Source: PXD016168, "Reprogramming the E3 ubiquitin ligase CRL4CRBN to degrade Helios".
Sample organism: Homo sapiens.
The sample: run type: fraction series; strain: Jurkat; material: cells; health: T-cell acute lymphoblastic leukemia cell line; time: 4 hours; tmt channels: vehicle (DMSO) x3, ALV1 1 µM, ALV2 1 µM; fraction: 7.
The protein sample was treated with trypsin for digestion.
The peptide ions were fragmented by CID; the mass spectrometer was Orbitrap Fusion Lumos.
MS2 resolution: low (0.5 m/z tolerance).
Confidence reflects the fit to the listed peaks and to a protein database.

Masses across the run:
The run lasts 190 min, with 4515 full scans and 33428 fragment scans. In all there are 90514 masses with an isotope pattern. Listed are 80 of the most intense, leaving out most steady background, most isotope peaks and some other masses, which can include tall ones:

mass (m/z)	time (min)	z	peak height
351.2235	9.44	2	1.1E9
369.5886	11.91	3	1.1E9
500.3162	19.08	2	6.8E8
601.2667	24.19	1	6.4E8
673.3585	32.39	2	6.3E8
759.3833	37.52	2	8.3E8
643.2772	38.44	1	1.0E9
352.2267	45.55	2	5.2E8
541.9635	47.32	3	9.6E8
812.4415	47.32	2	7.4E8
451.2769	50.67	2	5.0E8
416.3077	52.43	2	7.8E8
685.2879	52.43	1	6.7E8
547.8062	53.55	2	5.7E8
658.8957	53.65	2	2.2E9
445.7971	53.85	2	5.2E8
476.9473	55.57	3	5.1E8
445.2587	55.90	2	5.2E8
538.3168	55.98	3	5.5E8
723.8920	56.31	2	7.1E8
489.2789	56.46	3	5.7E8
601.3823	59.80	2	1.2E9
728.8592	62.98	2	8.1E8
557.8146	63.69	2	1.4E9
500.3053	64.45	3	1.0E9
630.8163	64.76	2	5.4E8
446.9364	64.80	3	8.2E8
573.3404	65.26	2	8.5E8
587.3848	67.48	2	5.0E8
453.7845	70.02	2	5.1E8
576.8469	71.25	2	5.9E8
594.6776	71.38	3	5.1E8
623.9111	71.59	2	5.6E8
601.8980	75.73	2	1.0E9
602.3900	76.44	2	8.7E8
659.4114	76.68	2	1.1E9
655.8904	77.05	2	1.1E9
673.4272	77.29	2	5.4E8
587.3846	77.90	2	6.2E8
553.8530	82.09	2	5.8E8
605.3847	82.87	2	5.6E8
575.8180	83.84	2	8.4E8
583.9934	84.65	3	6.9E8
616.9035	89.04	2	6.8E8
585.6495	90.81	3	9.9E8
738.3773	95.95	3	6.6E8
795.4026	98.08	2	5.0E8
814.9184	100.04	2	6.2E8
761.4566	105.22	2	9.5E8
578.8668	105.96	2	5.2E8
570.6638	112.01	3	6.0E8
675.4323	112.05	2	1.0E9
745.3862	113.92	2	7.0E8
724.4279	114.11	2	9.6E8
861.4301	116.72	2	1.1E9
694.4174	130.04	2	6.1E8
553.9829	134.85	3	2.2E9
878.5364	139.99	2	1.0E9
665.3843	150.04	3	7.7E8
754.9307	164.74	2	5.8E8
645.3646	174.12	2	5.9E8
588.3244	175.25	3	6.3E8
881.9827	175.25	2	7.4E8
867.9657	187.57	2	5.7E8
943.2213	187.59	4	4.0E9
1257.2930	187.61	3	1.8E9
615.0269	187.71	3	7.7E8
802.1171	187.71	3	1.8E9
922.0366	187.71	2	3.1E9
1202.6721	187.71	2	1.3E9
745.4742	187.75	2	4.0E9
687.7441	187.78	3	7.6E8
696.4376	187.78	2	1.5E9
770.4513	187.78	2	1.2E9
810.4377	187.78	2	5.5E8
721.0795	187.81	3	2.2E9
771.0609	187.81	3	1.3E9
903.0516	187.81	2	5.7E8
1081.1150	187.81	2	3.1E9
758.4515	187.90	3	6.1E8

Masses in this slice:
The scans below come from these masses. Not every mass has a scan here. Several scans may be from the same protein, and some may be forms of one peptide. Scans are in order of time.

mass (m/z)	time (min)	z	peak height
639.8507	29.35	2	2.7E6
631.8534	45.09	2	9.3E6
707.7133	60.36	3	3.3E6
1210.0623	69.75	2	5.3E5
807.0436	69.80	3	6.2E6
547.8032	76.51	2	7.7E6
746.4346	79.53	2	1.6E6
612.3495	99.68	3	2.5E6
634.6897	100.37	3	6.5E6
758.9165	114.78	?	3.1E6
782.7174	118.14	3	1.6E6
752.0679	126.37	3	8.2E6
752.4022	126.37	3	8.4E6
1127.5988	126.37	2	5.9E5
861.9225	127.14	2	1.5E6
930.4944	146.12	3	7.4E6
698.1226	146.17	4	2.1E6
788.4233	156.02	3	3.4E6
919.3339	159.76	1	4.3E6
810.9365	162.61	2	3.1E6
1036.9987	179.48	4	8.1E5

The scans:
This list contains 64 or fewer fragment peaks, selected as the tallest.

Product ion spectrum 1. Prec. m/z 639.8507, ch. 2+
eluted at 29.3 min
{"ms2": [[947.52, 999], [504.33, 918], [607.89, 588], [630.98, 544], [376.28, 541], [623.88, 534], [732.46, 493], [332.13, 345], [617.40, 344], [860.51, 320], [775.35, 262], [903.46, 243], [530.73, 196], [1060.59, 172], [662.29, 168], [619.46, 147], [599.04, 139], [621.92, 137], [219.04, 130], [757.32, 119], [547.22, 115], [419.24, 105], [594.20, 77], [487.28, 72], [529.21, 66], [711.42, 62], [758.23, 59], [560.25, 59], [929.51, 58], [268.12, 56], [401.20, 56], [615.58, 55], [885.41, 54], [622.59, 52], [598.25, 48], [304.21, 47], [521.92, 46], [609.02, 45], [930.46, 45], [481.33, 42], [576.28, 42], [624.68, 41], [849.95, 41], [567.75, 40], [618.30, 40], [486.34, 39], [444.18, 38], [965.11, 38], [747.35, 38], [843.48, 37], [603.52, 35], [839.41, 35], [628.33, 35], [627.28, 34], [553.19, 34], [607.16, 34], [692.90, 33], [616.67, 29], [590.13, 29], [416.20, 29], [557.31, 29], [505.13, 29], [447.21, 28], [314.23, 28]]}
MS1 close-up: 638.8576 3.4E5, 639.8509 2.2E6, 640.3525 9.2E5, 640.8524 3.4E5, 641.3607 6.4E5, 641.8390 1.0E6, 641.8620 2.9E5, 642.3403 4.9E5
Possible sequences: {"M[Oxidation]ALSQDIQK[TMT6plex]": "high"}
From: Caprin-1 (CAPRIN1, Q14444)
Peak assignments: 219.04 -> b2, 304.21 -> a3, 314.23 -> b3-H2O, 332.13 -> b3, 376.28 -> y1, 401.20 -> b4-H2O, 419.24 -> b4, 486.34 -> y2-H2O, 487.28 -> y2-NH3, 504.33 -> y2, 529.21 -> b5-H2O, 530.73 -> y7++, 547.22 -> b5, 617.40 -> y3, 618.30 -> y3 isotope, 630.98 -> parent-H2O++, 662.29 -> b6, 732.46 -> y4, 747.35 -> a7, 757.32 -> b7-H2O, 775.35 -> b7, 843.48 -> y5-NH3, 860.51 -> y5, 885.41 -> b8-H2O, 903.46 -> b8, 929.51 -> y6-H2O, 947.52 -> y6, 1060.59 -> y7

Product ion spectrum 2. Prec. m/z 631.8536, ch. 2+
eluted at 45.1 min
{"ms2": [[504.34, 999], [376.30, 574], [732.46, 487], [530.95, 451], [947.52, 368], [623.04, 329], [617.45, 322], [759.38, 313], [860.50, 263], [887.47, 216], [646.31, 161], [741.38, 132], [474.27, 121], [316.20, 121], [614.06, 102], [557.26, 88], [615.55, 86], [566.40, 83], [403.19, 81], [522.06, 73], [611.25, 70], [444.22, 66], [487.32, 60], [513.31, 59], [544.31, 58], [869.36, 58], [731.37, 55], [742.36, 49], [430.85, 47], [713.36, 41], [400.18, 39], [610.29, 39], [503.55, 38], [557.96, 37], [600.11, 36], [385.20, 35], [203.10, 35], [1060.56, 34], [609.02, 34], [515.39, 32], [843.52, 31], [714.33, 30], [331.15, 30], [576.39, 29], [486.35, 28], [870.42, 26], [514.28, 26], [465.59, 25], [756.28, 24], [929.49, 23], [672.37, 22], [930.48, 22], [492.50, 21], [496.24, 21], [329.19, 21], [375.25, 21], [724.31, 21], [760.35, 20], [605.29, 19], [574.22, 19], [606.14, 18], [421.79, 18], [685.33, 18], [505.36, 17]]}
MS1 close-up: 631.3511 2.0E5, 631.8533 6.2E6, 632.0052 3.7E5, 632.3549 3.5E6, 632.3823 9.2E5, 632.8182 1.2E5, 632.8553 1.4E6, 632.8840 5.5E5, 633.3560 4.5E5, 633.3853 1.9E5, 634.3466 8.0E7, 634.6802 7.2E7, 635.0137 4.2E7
Relative to scan 1, the neutral mass is about 15.99 Da lighter. The peaks in common include that scan's y1, y2, y3, y4, y5, y6, y7 and y7++. Moved by the same mass: that scan's b2 to 203.10, b3 to 316.20, b4 to 403.19, b6 to 646.31, b7 to 759.38.
Possible sequences: {"MALSQDIQK[TMT6plex]": "high"}
From: Caprin-1 (CAPRIN1, Q14444)
Peak assignments: 203.10 -> b2, 316.20 -> b3, 375.25 -> a4, 376.30 -> y1, 385.20 -> b4-H2O, 403.19 -> b4, 430.85 -> y5++, 474.27 -> y6++, 486.35 -> y2-H2O, 487.32 -> y2-NH3, 504.34 -> y2, 505.36 -> y2 isotope, 513.31 -> b5-H2O, 530.95 -> y7++, 557.26 -> y8-H2O++, 566.40 -> y8++, 617.45 -> y3, 623.04 -> parent-H2O++, 646.31 -> b6, 731.37 -> a7, 732.46 -> y4, 741.38 -> b7-H2O, 759.38 -> b7, 760.35 -> b7 isotope, 843.52 -> y5-NH3, 860.50 -> y5, 869.36 -> b8-H2O, 887.47 -> b8, 929.49 -> y6-H2O, 947.52 -> y6, 1060.56 -> y7

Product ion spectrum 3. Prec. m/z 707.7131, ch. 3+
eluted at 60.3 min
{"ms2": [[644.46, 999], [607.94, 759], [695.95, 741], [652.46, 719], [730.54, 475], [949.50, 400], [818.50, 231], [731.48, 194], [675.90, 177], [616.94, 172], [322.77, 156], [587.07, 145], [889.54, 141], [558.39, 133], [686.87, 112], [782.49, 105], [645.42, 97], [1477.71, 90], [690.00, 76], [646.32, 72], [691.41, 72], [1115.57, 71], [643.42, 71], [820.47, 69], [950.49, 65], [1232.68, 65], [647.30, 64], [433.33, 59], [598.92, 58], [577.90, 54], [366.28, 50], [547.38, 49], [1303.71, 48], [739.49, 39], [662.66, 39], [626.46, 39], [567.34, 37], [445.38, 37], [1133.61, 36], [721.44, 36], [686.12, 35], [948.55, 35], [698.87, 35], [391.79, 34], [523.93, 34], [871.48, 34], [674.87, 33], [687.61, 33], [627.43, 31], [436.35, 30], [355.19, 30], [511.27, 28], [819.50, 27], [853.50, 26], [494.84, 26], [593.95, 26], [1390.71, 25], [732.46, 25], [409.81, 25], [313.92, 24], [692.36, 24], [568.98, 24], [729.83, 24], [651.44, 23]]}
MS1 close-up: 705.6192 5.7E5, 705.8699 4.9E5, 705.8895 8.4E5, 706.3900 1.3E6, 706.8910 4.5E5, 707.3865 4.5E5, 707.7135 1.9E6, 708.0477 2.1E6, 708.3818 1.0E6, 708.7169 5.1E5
Possible sequences: {"[TMT6plex]-VQAYEEPSVASSPNGK[TMT6plex]": "high"}
From: Ribonucleases P/MRP protein subunit POP1 (POP1, Q99575)
Peak assignments: 322.77 -> y4++, 366.28 -> y5++, 409.81 -> y6++, 433.33 -> y2, 445.38 -> y7++, 494.84 -> y8++, 547.38 -> y3, 558.39 -> b8-H2O++, 567.34 -> b8++, 587.07 -> y10++, 607.94 -> b9-H2O++, 616.94 -> b9++, 626.46 -> y4-H2O, 644.46 -> y4, 645.42 -> y4 isotope, 651.44 -> y11++, 652.46 -> b10++, 686.87 -> b11-H2O++, 691.41 -> b4, 692.36 -> b4 isotope, 695.95 -> b11++, 730.54 -> b12-H2O++, 731.48 -> y5, 732.46 -> y5 isotope, 739.49 -> b12++, 818.50 -> y6, 819.50 -> y6 isotope, 820.47 -> b5, 871.48 -> y7-H2O, 889.54 -> y7, 949.50 -> b6, 950.49 -> b6 isotope, 1115.57 -> b8-H2O, 1133.61 -> b8, 1232.68 -> b9, 1303.71 -> b10, 1390.71 -> b11, 1477.71 -> b12

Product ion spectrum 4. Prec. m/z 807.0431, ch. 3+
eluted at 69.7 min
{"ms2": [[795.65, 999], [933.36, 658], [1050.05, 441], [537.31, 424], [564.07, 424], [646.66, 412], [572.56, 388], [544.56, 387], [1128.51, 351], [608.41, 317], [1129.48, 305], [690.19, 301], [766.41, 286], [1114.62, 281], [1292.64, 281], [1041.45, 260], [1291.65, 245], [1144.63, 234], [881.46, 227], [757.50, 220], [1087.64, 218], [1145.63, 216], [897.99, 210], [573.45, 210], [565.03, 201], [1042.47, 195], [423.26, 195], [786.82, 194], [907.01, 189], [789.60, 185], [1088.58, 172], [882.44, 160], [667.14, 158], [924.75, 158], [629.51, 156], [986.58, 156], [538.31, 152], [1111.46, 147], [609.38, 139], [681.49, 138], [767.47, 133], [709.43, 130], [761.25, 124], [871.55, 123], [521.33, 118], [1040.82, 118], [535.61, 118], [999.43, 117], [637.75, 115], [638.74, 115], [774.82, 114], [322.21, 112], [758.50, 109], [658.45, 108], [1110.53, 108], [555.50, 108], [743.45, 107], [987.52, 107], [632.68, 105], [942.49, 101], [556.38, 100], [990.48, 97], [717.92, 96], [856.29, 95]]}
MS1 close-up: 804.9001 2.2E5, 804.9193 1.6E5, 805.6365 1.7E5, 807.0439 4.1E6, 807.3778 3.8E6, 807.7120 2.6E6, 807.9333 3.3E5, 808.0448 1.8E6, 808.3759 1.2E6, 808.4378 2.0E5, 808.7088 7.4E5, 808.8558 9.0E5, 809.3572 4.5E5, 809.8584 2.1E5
Possible sequences: {"[TMT6plex]-QTLGQNDTGFSC[Carbamidomethyl]DGTANTFR": "high"}
From: BTB/POZ domain-containing protein 1 (BTBD1, Q9H0C5)
Peak assignments: 322.21 -> y2, 423.26 -> y3, 521.33 -> y9++, 537.31 -> y4, 538.31 -> y4 isotope, 544.56 -> b8++ or a3, 608.41 -> y5, 609.38 -> y5 isotope, 629.51 -> b4 or y11-H2O++, 646.66 -> b10++, 667.14 -> y12++, 690.19 -> b11++, 709.43 -> y6, 757.50 -> b5, 758.50 -> b5 isotope, 766.41 -> y7, 767.47 -> y7 isotope, 774.82 -> y14++, 871.55 -> b6, 881.46 -> y8, 882.44 -> y8 isotope, 924.75 -> y17++, 986.58 -> b7, 987.52 -> b7 isotope, 1041.45 -> y9, 1042.47 -> y9 isotope, 1087.64 -> b8, 1088.58 -> b8 isotope, 1110.53 -> y10-H2O, 1111.46 -> y10-NH3, 1128.51 -> y10, 1129.48 -> y10 isotope, 1144.63 -> b9, 1291.65 -> b10

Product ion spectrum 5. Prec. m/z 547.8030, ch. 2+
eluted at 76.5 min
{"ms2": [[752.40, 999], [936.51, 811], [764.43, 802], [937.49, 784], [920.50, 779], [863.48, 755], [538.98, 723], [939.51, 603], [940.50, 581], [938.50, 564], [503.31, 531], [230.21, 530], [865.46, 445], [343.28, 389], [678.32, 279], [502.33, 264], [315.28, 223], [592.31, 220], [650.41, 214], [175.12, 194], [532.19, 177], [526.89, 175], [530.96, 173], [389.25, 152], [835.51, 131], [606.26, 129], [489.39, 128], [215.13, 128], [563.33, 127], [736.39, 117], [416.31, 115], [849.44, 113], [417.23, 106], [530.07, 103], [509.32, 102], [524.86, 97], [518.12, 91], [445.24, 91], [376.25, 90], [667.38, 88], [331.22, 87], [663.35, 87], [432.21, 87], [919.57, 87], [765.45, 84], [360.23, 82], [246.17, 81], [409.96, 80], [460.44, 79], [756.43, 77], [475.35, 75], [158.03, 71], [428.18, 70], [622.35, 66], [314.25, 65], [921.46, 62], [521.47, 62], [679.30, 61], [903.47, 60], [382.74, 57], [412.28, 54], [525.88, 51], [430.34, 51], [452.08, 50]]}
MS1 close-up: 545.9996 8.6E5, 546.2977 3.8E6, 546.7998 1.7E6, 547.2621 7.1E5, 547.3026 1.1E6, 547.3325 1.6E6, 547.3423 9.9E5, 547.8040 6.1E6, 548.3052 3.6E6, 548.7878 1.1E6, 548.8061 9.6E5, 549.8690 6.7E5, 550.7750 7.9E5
Possible sequences: {"[TMT6plex]-LC[Carbamidomethyl]FNVGR": "high"}
From: WD repeat-containing protein 20 (WDR20, Q8TBZ3)
Peak assignments: 158.03 -> y1-NH3, 175.12 -> y1, 215.13 -> y2-NH3, 314.25 -> y3-NH3, 315.28 -> a1, 331.22 -> y3, 343.28 -> b1, 428.18 -> y4-NH3, 445.24 -> y4, 475.35 -> a2, 503.31 -> b2, 538.98 -> parent-H2O++, 592.31 -> y5, 622.35 -> a3, 650.41 -> b3, 736.39 -> a4, 752.40 -> y6, 764.43 -> b4, 765.45 -> b4 isotope, 835.51 -> a5, 863.48 -> b5, 903.47 -> b6-NH3, 920.50 -> b6, 921.46 -> b6 isotope

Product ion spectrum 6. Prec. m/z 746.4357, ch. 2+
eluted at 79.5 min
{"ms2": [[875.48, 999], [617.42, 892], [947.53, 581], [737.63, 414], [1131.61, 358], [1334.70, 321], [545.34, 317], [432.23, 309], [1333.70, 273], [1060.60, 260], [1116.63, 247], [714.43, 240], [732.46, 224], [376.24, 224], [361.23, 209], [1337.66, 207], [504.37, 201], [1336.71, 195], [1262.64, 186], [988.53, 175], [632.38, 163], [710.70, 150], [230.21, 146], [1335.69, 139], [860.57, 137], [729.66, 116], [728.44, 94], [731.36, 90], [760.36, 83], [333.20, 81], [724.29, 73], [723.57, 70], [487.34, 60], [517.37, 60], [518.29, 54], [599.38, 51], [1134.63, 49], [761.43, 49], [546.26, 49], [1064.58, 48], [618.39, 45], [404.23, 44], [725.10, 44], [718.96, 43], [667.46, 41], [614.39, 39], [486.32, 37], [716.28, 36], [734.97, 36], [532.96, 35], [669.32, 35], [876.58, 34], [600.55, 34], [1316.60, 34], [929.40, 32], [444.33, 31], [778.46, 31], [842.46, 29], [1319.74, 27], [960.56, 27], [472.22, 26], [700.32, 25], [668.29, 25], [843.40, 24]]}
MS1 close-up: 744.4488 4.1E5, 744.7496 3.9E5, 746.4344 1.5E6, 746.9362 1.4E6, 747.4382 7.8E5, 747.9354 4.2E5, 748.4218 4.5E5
Compared with scan 2, the neutral mass is about 229.16 Da heavier. The peaks in common include scan 2's y1, y2, y3, y4, y5, y6 and y7. Shifted by that mass: scan 2's b2 to 432.23, b3 to 545.34, b4 to 632.38, b6 to 875.48, b7 to 988.53.
Possible sequences: {"[TMT6plex]-MALSQDIQK[TMT6plex]": "high"}
From: Caprin-1 (CAPRIN1, Q14444)
Peak assignments: 333.20 -> a1, 361.23 -> b1, 376.24 -> y1, 404.23 -> a2, 432.23 -> b2, 486.32 -> y2-H2O, 487.34 -> y2-NH3, 504.37 -> y2, 517.37 -> a3, 545.34 -> b3, 546.26 -> b3 isotope, 599.38 -> y3-H2O, 614.39 -> b4-H2O, 617.42 -> y3, 618.39 -> y3 isotope, 632.38 -> b4, 714.43 -> y4-H2O, 732.46 -> y4, 737.63 -> parent-H2O++, 760.36 -> b5, 761.43 -> b5 isotope, 842.46 -> y5-H2O, 860.57 -> y5, 875.48 -> b6, 876.58 -> b6 isotope, 947.53 -> y6, 960.56 -> a7, 988.53 -> b7, 1060.60 -> y7, 1116.63 -> b8, 1131.61 -> y8

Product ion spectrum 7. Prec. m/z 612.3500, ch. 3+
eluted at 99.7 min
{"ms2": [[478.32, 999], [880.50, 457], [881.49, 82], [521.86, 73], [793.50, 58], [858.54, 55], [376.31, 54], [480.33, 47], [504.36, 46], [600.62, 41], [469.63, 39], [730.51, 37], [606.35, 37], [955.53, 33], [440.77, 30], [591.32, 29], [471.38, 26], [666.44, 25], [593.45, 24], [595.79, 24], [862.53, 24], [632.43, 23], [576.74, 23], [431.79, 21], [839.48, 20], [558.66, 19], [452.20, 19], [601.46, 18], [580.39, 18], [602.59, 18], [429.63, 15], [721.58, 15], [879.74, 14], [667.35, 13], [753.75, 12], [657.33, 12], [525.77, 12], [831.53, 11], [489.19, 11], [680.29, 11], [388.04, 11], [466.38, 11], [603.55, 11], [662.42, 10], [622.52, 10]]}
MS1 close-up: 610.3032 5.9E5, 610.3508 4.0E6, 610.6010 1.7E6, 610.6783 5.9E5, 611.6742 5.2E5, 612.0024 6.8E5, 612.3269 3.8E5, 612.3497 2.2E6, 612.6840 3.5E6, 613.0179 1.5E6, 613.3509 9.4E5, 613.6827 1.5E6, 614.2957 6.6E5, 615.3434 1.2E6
Possible sequences: {"[TMT6plex]-YSISLSPPEQQK[TMT6plex]": "high"}
From: Arf-GAP with coiled-coil, ANK repeat and PH domain-containing protein 2 (ACAP2, Q15057)
Peak assignments: 376.31 -> y1, 431.79 -> b6-H2O++, 440.77 -> b6++, 478.32 -> y6++, 480.33 -> b2, 504.36 -> y2, 521.86 -> y7++, 632.43 -> y3, 666.44 -> b10++, 730.51 -> b11++, 793.50 -> b5, 858.54 -> y5, 862.53 -> b6-H2O, 880.50 -> b6, 881.49 -> b6 isotope, 955.53 -> y6

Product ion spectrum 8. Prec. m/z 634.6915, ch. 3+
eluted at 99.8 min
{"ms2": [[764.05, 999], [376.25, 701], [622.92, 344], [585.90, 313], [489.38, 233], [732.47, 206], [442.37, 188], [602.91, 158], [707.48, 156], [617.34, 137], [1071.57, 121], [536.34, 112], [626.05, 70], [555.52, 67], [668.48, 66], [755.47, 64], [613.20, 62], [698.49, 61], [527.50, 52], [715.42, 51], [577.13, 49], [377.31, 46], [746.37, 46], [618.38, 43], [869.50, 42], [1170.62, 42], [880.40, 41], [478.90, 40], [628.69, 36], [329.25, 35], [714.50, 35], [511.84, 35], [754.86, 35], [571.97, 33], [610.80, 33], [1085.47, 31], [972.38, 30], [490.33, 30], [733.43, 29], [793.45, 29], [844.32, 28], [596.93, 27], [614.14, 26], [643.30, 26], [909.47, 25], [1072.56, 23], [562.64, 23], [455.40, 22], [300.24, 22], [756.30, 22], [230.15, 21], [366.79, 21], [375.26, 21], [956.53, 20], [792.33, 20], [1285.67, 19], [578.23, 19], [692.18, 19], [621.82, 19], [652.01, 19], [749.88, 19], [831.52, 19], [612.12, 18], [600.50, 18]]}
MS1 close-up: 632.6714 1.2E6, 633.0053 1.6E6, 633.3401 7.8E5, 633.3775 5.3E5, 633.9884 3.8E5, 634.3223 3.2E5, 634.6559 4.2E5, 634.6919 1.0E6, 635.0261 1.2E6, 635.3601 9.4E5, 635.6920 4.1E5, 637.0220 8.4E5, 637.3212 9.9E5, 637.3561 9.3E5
Possible sequences: {"[TMT6plex]-VLPESNSDVDQLK[TMT6plex]": "high"}
From: Protection of telomeres protein 1 (POT1, Q9NUX5)
Peak assignments: 329.25 -> b1, 366.79 -> y4++, 376.25 -> y1, 377.31 -> y1 isotope, 442.37 -> b2, 478.90 -> b7++, 489.38 -> y2, 490.33 -> y2 isotope, 536.34 -> b8++, 585.90 -> b9++, 617.34 -> y3, 618.38 -> y3 isotope, 643.30 -> b10++, 668.48 -> b4, 698.49 -> b11-H2O++, 707.48 -> b11++, 714.50 -> y4-H2O, 715.42 -> y4-NH3, 732.47 -> y4, 733.43 -> y4 isotope, 755.47 -> b5, 756.30 -> b5 isotope, 764.05 -> b12++, 831.52 -> y5, 869.50 -> b6, 956.53 -> b7, 1071.57 -> b8, 1072.56 -> b8 isotope, 1170.62 -> b9, 1285.67 -> b10

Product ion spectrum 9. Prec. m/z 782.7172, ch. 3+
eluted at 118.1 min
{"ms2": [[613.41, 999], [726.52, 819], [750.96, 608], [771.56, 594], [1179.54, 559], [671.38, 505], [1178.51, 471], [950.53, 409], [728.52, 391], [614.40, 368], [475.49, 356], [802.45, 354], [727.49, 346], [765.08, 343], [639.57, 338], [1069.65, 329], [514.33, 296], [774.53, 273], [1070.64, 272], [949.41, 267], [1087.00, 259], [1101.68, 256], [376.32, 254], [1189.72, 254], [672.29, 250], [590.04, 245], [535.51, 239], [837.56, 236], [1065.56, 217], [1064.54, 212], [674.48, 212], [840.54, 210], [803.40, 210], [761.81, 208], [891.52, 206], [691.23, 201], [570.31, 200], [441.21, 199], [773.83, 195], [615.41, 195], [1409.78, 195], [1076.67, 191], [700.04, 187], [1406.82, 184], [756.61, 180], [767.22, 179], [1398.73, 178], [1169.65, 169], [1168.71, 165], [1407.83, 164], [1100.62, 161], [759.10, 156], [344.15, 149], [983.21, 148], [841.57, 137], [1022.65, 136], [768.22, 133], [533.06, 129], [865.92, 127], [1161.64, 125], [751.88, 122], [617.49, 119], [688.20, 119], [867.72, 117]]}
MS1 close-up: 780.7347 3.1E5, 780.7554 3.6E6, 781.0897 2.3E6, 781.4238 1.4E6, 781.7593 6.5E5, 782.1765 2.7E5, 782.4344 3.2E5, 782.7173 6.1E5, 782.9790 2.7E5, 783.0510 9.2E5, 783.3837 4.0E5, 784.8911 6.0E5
Possible sequences: {"[TMT6plex]-NGLVINNDVNDFMTEHER": "high"}
From: Copper-transporting ATPase 1 (ATP7A, Q04656)
Peak assignments: 344.15 -> b1, 441.21 -> y3, 475.49 -> y7++, 514.33 -> b3, 570.31 -> y4, 590.04 -> y9++, 613.41 -> b4, 614.40 -> b4 isotope, 639.57 -> y10++, 671.38 -> y5, 672.29 -> y5 isotope, 726.52 -> b5, 727.49 -> b5 isotope, 802.45 -> y6, 803.40 -> y6 isotope, 840.54 -> b6, 841.57 -> b6 isotope, 867.72 -> y14++, 949.41 -> y7, 1064.54 -> y8, 1069.65 -> b8, 1070.64 -> b8 isotope, 1087.00 -> b17++, 1168.71 -> b9, 1178.51 -> y9

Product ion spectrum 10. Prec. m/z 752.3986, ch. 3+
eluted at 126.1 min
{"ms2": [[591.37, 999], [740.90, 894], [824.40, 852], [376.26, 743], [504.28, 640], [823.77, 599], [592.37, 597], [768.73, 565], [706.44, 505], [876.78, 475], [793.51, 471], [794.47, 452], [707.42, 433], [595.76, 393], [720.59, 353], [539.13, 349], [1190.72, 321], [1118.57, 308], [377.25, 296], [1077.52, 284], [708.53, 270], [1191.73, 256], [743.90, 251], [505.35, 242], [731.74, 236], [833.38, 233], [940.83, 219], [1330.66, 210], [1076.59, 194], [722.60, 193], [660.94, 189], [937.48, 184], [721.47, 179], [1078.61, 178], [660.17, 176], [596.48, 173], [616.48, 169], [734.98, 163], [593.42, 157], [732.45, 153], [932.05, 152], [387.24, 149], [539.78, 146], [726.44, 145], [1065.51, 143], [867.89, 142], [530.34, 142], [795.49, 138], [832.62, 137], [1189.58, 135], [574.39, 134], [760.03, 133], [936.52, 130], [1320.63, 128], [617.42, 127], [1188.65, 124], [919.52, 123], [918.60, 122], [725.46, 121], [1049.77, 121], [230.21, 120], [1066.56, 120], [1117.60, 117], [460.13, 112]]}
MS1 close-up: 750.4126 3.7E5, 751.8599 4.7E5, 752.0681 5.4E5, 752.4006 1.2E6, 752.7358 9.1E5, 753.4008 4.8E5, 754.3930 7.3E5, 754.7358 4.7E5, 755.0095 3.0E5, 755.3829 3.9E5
Possible sequences: {"[TMT6plex]-VTYLSPDAIEDTESQK[TMT6plex] with an M+1 precursor": "fairly high", "[TMT6plex]-VTYLSPDAIEDTESQ[Deamidated]K[TMT6plex]": "very low"}
Deamidation and a 13C precursor both add about 1 Da.
From: Secretion-regulating guanine nucleotide exchange factor (SERGEF, Q9UGK8)
Peak assignments (first sequence): 376.26 -> y1, 504.28 -> y2, 505.35 -> y2 isotope, 539.13 -> b8++, 574.39 -> y3-NH3, 591.37 -> y3, 595.76 -> b9++, 616.48 -> y9-H2O++, 660.17 -> b10++, 706.44 -> b4, 720.59 -> y4, 721.47 -> y4 isotope, 731.74 -> y11++, 793.51 -> b5, 832.62 -> b13++, 936.52 -> y6, 1065.51 -> y7, 1066.56 -> y7 isotope, 1076.59 -> b8, 1189.58 -> b9

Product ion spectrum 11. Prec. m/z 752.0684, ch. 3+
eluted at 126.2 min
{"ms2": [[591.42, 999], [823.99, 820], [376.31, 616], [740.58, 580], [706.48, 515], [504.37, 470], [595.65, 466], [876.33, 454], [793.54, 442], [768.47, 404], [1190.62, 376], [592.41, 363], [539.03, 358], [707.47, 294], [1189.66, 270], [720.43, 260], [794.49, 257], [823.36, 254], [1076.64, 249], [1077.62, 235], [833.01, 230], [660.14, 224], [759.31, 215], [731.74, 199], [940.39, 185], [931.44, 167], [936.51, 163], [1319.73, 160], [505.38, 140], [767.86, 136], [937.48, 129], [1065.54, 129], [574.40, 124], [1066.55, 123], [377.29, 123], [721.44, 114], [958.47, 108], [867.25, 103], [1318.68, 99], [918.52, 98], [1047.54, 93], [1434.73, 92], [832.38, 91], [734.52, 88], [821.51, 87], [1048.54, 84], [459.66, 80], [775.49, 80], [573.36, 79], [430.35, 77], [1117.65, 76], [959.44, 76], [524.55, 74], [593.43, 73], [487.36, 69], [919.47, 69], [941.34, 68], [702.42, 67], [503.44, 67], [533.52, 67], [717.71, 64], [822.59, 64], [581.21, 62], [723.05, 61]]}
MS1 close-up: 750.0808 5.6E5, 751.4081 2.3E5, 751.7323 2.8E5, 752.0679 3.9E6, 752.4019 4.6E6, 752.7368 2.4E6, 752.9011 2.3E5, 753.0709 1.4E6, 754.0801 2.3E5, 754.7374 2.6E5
Possible sequences: {"[TMT6plex]-VTYLSPDAIEDTESQK[TMT6plex]": "high"}
From: Secretion-regulating guanine nucleotide exchange factor (SERGEF, Q9UGK8)
Peak assignments: 376.31 -> y1, 377.29 -> y1 isotope, 430.35 -> b2, 487.36 -> y2-NH3, 503.44 -> b7++, 504.37 -> y2, 505.38 -> y2 isotope, 533.52 -> y7++, 539.03 -> b8++, 573.36 -> y3-H2O, 574.40 -> y3-NH3, 591.42 -> y3, 592.41 -> y3 isotope, 593.43 -> b3, 595.65 -> b9++, 660.14 -> b10++, 702.42 -> y4-H2O, 706.48 -> b4, 707.47 -> b4 isotope, 717.71 -> b11++, 720.43 -> y4, 721.44 -> y4 isotope, 731.74 -> y11++, 767.86 -> b12++, 793.54 -> b5, 794.49 -> b5 isotope, 821.51 -> y5, 832.38 -> b13++, 876.33 -> b14++, 918.52 -> y6-H2O, 936.51 -> y6, 940.39 -> b15++, 1047.54 -> y7-H2O, 1065.54 -> y7, 1076.64 -> b8, 1189.66 -> b9, 1318.68 -> b10

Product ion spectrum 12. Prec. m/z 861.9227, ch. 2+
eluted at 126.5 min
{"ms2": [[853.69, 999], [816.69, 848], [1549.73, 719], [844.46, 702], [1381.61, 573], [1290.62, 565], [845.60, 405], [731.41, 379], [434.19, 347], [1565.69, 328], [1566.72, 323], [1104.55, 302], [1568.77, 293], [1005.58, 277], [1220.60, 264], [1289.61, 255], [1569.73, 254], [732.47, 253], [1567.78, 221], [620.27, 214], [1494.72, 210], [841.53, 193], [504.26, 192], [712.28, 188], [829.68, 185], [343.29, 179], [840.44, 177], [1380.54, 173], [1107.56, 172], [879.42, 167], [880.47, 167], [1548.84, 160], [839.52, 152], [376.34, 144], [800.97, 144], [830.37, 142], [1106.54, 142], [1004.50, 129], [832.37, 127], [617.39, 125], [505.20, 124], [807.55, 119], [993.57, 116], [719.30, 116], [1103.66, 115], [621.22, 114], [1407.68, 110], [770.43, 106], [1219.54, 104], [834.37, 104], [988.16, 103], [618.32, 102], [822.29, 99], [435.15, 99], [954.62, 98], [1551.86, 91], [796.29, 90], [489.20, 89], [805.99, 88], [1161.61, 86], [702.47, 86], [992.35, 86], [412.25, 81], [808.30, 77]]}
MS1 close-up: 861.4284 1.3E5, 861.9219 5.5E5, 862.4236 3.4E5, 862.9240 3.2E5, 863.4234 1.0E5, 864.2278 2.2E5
Possible sequences: {"[TMT6plex]-LC[Carbamidomethyl]LN[Deamidated]IC[Carbamidomethyl]VGESGDR": "medium"}
From: Large ribosomal subunit protein uL5 (RPL11, P62913), if the peptide is right
Peak assignments: 343.29 -> b1, 434.19 -> y4, 435.15 -> y4 isotope, 620.27 -> y6, 621.22 -> y6 isotope, 719.30 -> y7, 731.41 -> b4, 844.46 -> b5, 845.60 -> b5 isotope, 879.42 -> y8, 992.35 -> y9, 1004.50 -> b6, 1103.66 -> b7, 1107.56 -> y10, 1220.60 -> y11, 1289.61 -> b9, 1380.54 -> y12, 1548.84 -> b12

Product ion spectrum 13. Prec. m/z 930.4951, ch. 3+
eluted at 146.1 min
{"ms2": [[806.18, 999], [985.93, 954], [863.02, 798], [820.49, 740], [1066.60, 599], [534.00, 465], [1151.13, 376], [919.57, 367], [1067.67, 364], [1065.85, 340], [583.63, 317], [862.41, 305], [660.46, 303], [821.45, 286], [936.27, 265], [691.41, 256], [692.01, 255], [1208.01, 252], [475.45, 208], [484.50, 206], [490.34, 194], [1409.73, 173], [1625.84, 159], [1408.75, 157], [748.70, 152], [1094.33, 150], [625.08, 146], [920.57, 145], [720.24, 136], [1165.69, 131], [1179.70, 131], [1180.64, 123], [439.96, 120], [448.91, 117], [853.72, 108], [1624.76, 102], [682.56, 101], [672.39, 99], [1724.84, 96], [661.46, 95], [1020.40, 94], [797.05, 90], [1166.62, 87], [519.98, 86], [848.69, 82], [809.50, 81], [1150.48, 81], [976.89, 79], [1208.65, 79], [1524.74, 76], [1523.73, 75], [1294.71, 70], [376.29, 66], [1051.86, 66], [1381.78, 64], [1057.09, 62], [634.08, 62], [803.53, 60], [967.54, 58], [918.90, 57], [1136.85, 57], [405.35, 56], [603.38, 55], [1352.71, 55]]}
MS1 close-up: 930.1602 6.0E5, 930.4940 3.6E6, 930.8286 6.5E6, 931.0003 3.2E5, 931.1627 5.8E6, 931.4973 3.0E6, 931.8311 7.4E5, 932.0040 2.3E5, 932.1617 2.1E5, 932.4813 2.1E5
Possible sequences: {"[TMT6plex]-ITGGGGHSAVVTDGGDLFVC[Carbamidomethyl]GLNK[TMT6plex]": "high"}
From: Secretion-regulating guanine nucleotide exchange factor (SERGEF, Q9UGK8)
Peak assignments: 376.29 -> y1, 405.35 -> b7++, 448.91 -> b8++, 484.50 -> b9++, 490.34 -> y2, 534.00 -> b10++ or y7++, 583.63 -> b11++, 603.38 -> y3, 625.08 -> b12-H2O++, 634.08 -> b12++, 660.46 -> y4, 661.46 -> y4 isotope, 672.39 -> b6, 682.56 -> b13-H2O++, 691.41 -> b13++, 748.70 -> b15++, 797.05 -> b16-H2O++, 803.53 -> y5-NH3, 806.18 -> b16++, 809.50 -> b7, 820.49 -> y5, 821.45 -> y5 isotope, 853.72 -> b17-H2O++ or y14-H2O++, 862.41 -> y14++ or b17++, 919.57 -> y6, 920.57 -> y6 isotope, 936.27 -> b18++, 967.54 -> b9, 985.93 -> b19++, 1065.85 -> b20++, 1066.60 -> y7 or b10, 1094.33 -> b21++, 1150.48 -> b22++, 1165.69 -> b11, 1166.62 -> b11 isotope, 1179.70 -> y8, 1180.64 -> y8 isotope, 1208.01 -> b23++, 1294.71 -> y9, 1381.78 -> b13, 1408.75 -> y11, 1409.73 -> y11 isotope, 1523.73 -> y12, 1524.74 -> y12 isotope, 1624.76 -> y13

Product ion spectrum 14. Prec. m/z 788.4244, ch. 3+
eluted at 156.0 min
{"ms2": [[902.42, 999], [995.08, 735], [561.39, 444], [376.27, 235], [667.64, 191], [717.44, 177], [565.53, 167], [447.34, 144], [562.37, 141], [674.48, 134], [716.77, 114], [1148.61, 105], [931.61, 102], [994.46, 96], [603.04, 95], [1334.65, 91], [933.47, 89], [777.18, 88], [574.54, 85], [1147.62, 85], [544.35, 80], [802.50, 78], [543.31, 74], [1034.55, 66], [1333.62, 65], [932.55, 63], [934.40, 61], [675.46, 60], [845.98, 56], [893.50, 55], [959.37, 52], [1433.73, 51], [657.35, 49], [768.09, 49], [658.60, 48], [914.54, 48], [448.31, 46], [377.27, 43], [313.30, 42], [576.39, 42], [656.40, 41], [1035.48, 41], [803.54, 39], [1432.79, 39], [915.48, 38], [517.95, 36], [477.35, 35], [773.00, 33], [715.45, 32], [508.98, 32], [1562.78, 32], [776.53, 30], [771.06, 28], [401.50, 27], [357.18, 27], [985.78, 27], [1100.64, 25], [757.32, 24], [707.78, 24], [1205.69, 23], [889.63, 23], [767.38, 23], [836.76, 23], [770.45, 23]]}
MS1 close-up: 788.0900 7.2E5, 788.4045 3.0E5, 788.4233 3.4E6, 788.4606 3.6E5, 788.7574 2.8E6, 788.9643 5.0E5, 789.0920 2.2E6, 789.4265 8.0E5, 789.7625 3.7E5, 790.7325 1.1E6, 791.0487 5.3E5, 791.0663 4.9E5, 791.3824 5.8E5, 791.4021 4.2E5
Possible sequences: {"[TMT6plex]-EELNSMTLGEVEQLNAK[TMT6plex]": "high"}
From: Protein EURL homolog (EURL, Q9NYK6)
Peak assignments: 376.27 -> y1, 377.27 -> y1 isotope, 447.34 -> y2, 448.31 -> y2 isotope, 543.31 -> y3-H2O, 544.35 -> y3-NH3, 561.39 -> y3, 562.37 -> y3 isotope, 565.53 -> b8-H2O++, 574.54 -> b8++, 603.04 -> b9++, 667.64 -> b10++, 674.48 -> y4, 675.46 -> y4 isotope, 715.45 -> b4, 716.77 -> b11++, 902.42 -> b14++, 914.54 -> y6-NH3, 931.61 -> y6, 932.55 -> y6 isotope, 933.47 -> b6, 934.40 -> b6 isotope, 1034.55 -> b7, 1035.48 -> b7 isotope, 1147.62 -> b8, 1333.62 -> b10, 1432.79 -> b11

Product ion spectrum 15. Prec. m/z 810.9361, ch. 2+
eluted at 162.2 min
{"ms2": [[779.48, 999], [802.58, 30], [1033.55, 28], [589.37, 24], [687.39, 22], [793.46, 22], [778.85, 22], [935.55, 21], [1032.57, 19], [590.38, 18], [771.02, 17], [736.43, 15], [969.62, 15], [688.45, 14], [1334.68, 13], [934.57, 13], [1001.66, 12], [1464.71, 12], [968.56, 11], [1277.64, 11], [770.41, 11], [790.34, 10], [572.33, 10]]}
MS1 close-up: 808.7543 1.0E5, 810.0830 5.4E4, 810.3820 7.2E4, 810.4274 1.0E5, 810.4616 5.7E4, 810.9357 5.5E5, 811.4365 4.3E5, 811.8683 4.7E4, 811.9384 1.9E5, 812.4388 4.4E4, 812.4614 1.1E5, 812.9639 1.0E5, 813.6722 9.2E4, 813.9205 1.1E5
Possible sequences: {"[TMT6plex]-DM[Oxidation]EANLLPGFLR": "low"}
From: Origin recognition complex subunit 5 (ORC5, O43913), if the peptide is right
Peak assignments: 589.37 -> y5, 1032.57 -> b7

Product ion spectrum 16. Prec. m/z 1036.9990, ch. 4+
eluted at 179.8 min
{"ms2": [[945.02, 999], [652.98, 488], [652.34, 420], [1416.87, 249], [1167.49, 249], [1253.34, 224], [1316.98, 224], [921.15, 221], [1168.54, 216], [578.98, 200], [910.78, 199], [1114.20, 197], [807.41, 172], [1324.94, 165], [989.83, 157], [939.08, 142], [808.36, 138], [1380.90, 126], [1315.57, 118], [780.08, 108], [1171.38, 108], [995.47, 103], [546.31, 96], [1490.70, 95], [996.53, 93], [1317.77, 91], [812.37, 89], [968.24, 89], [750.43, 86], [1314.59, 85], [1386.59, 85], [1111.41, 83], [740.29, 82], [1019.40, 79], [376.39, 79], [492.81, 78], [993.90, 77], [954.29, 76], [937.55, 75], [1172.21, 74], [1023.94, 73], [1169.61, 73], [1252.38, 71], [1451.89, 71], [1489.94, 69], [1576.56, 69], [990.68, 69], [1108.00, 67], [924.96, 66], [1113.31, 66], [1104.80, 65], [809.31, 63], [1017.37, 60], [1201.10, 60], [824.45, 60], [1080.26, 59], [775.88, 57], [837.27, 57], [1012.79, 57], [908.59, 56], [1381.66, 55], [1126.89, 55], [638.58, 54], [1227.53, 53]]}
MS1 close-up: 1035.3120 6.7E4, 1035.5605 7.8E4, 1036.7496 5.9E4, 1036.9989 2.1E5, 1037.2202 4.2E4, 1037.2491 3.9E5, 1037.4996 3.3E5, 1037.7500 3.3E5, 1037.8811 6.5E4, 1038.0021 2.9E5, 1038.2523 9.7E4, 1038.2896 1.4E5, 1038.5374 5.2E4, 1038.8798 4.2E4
Possible sequences: {"[TMT6plex]-K[TMT6plex]PGAGDTAFPGTGGFSATFDYQQAFGN[Deamidated]STGGFDGQAR": "fairly high"}
From: RNA-binding protein 14 (RBM14, Q96PK6)
Peak assignments: 492.81 -> b6++, 546.31 -> y5, 578.98 -> b8++, 652.34 -> b9++, 750.43 -> y7, 780.08 -> b12++, 807.41 -> y8, 812.37 -> b4, 837.27 -> b14++, 908.59 -> y9, 910.78 -> b15++, 945.02 -> b16-H2O++, 954.29 -> b16++, 989.83 -> b17++, 995.47 -> y10, 1104.80 -> b19-H2O++, 1167.49 -> y12, 1168.54 -> y12 isotope, 1171.38 -> b20++, 1314.59 -> y13, 1316.98 -> b22++, 1380.90 -> b23++, 1489.94 -> b25++

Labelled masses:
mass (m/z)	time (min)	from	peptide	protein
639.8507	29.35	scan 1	M[Oxidation]ALSQDIQK[TMT6plex]	CAPRIN1
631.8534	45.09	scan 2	MALSQDIQK[TMT6plex]	CAPRIN1
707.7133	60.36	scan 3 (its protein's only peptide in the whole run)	[TMT6plex]-VQAYEEPSVASSPNGK[TMT6plex]	POP1 (rests on one peptide)
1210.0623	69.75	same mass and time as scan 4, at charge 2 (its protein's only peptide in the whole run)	[TMT6plex]-QTLGQNDTGFSC[Carbamidomethyl]DGTANTFR	BTBD1 (rests on one peptide)
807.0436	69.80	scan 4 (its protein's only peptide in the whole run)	[TMT6plex]-QTLGQNDTGFSC[Carbamidomethyl]DGTANTFR	BTBD1 (rests on one peptide)
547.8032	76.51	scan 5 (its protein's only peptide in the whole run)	[TMT6plex]-LC[Carbamidomethyl]FNVGR	WDR20 (rests on one peptide)
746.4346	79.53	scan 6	[TMT6plex]-MALSQDIQK[TMT6plex]	CAPRIN1
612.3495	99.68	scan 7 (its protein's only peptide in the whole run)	[TMT6plex]-YSISLSPPEQQK[TMT6plex]	ACAP2 (rests on one peptide)
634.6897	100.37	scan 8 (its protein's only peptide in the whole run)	[TMT6plex]-VLPESNSDVDQLK[TMT6plex]	POT1 (rests on one peptide)
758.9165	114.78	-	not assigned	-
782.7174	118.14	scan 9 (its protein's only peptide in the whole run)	[TMT6plex]-NGLVINNDVNDFMTEHER	ATP7A (rests on one peptide)
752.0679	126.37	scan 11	[TMT6plex]-VTYLSPDAIEDTESQK[TMT6plex]	SERGEF
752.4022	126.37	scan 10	[TMT6plex]-VTYLSPDAIEDTESQK[TMT6plex] with an M+1 precursor	SERGEF
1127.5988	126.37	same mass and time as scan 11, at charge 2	[TMT6plex]-VTYLSPDAIEDTESQK[TMT6plex]	SERGEF
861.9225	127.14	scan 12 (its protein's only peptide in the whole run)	[TMT6plex]-LC[Carbamidomethyl]LN[Deamidated]IC[Carbamidomethyl]VGESGDR (uncertain)	RPL11, if the peptide is right (rests on one peptide)
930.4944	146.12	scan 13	[TMT6plex]-ITGGGGHSAVVTDGGDLFVC[Carbamidomethyl]GLNK[TMT6plex]	SERGEF
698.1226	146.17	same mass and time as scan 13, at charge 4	[TMT6plex]-ITGGGGHSAVVTDGGDLFVC[Carbamidomethyl]GLNK[TMT6plex]	SERGEF
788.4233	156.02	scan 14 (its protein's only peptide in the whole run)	[TMT6plex]-EELNSMTLGEVEQLNAK[TMT6plex]	EURL (rests on one peptide)
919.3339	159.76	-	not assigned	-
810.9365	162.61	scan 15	[TMT6plex]-DM[Oxidation]EANLLPGFLR (uncertain)	ORC5, if the peptide is right
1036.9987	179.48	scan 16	[TMT6plex]-K[TMT6plex]PGAGDTAFPGTGGFSATFDYQQAFGN[Deamidated]STGGFDGQAR	RBM14

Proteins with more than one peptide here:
- Scans 10, 11 and 13: 2 peptides of Secretion-regulating guanine nucleotide exchange factor (SERGEF, Q9UGK8). These scans cover residues 54-77 and 414-429 of its 458 residues.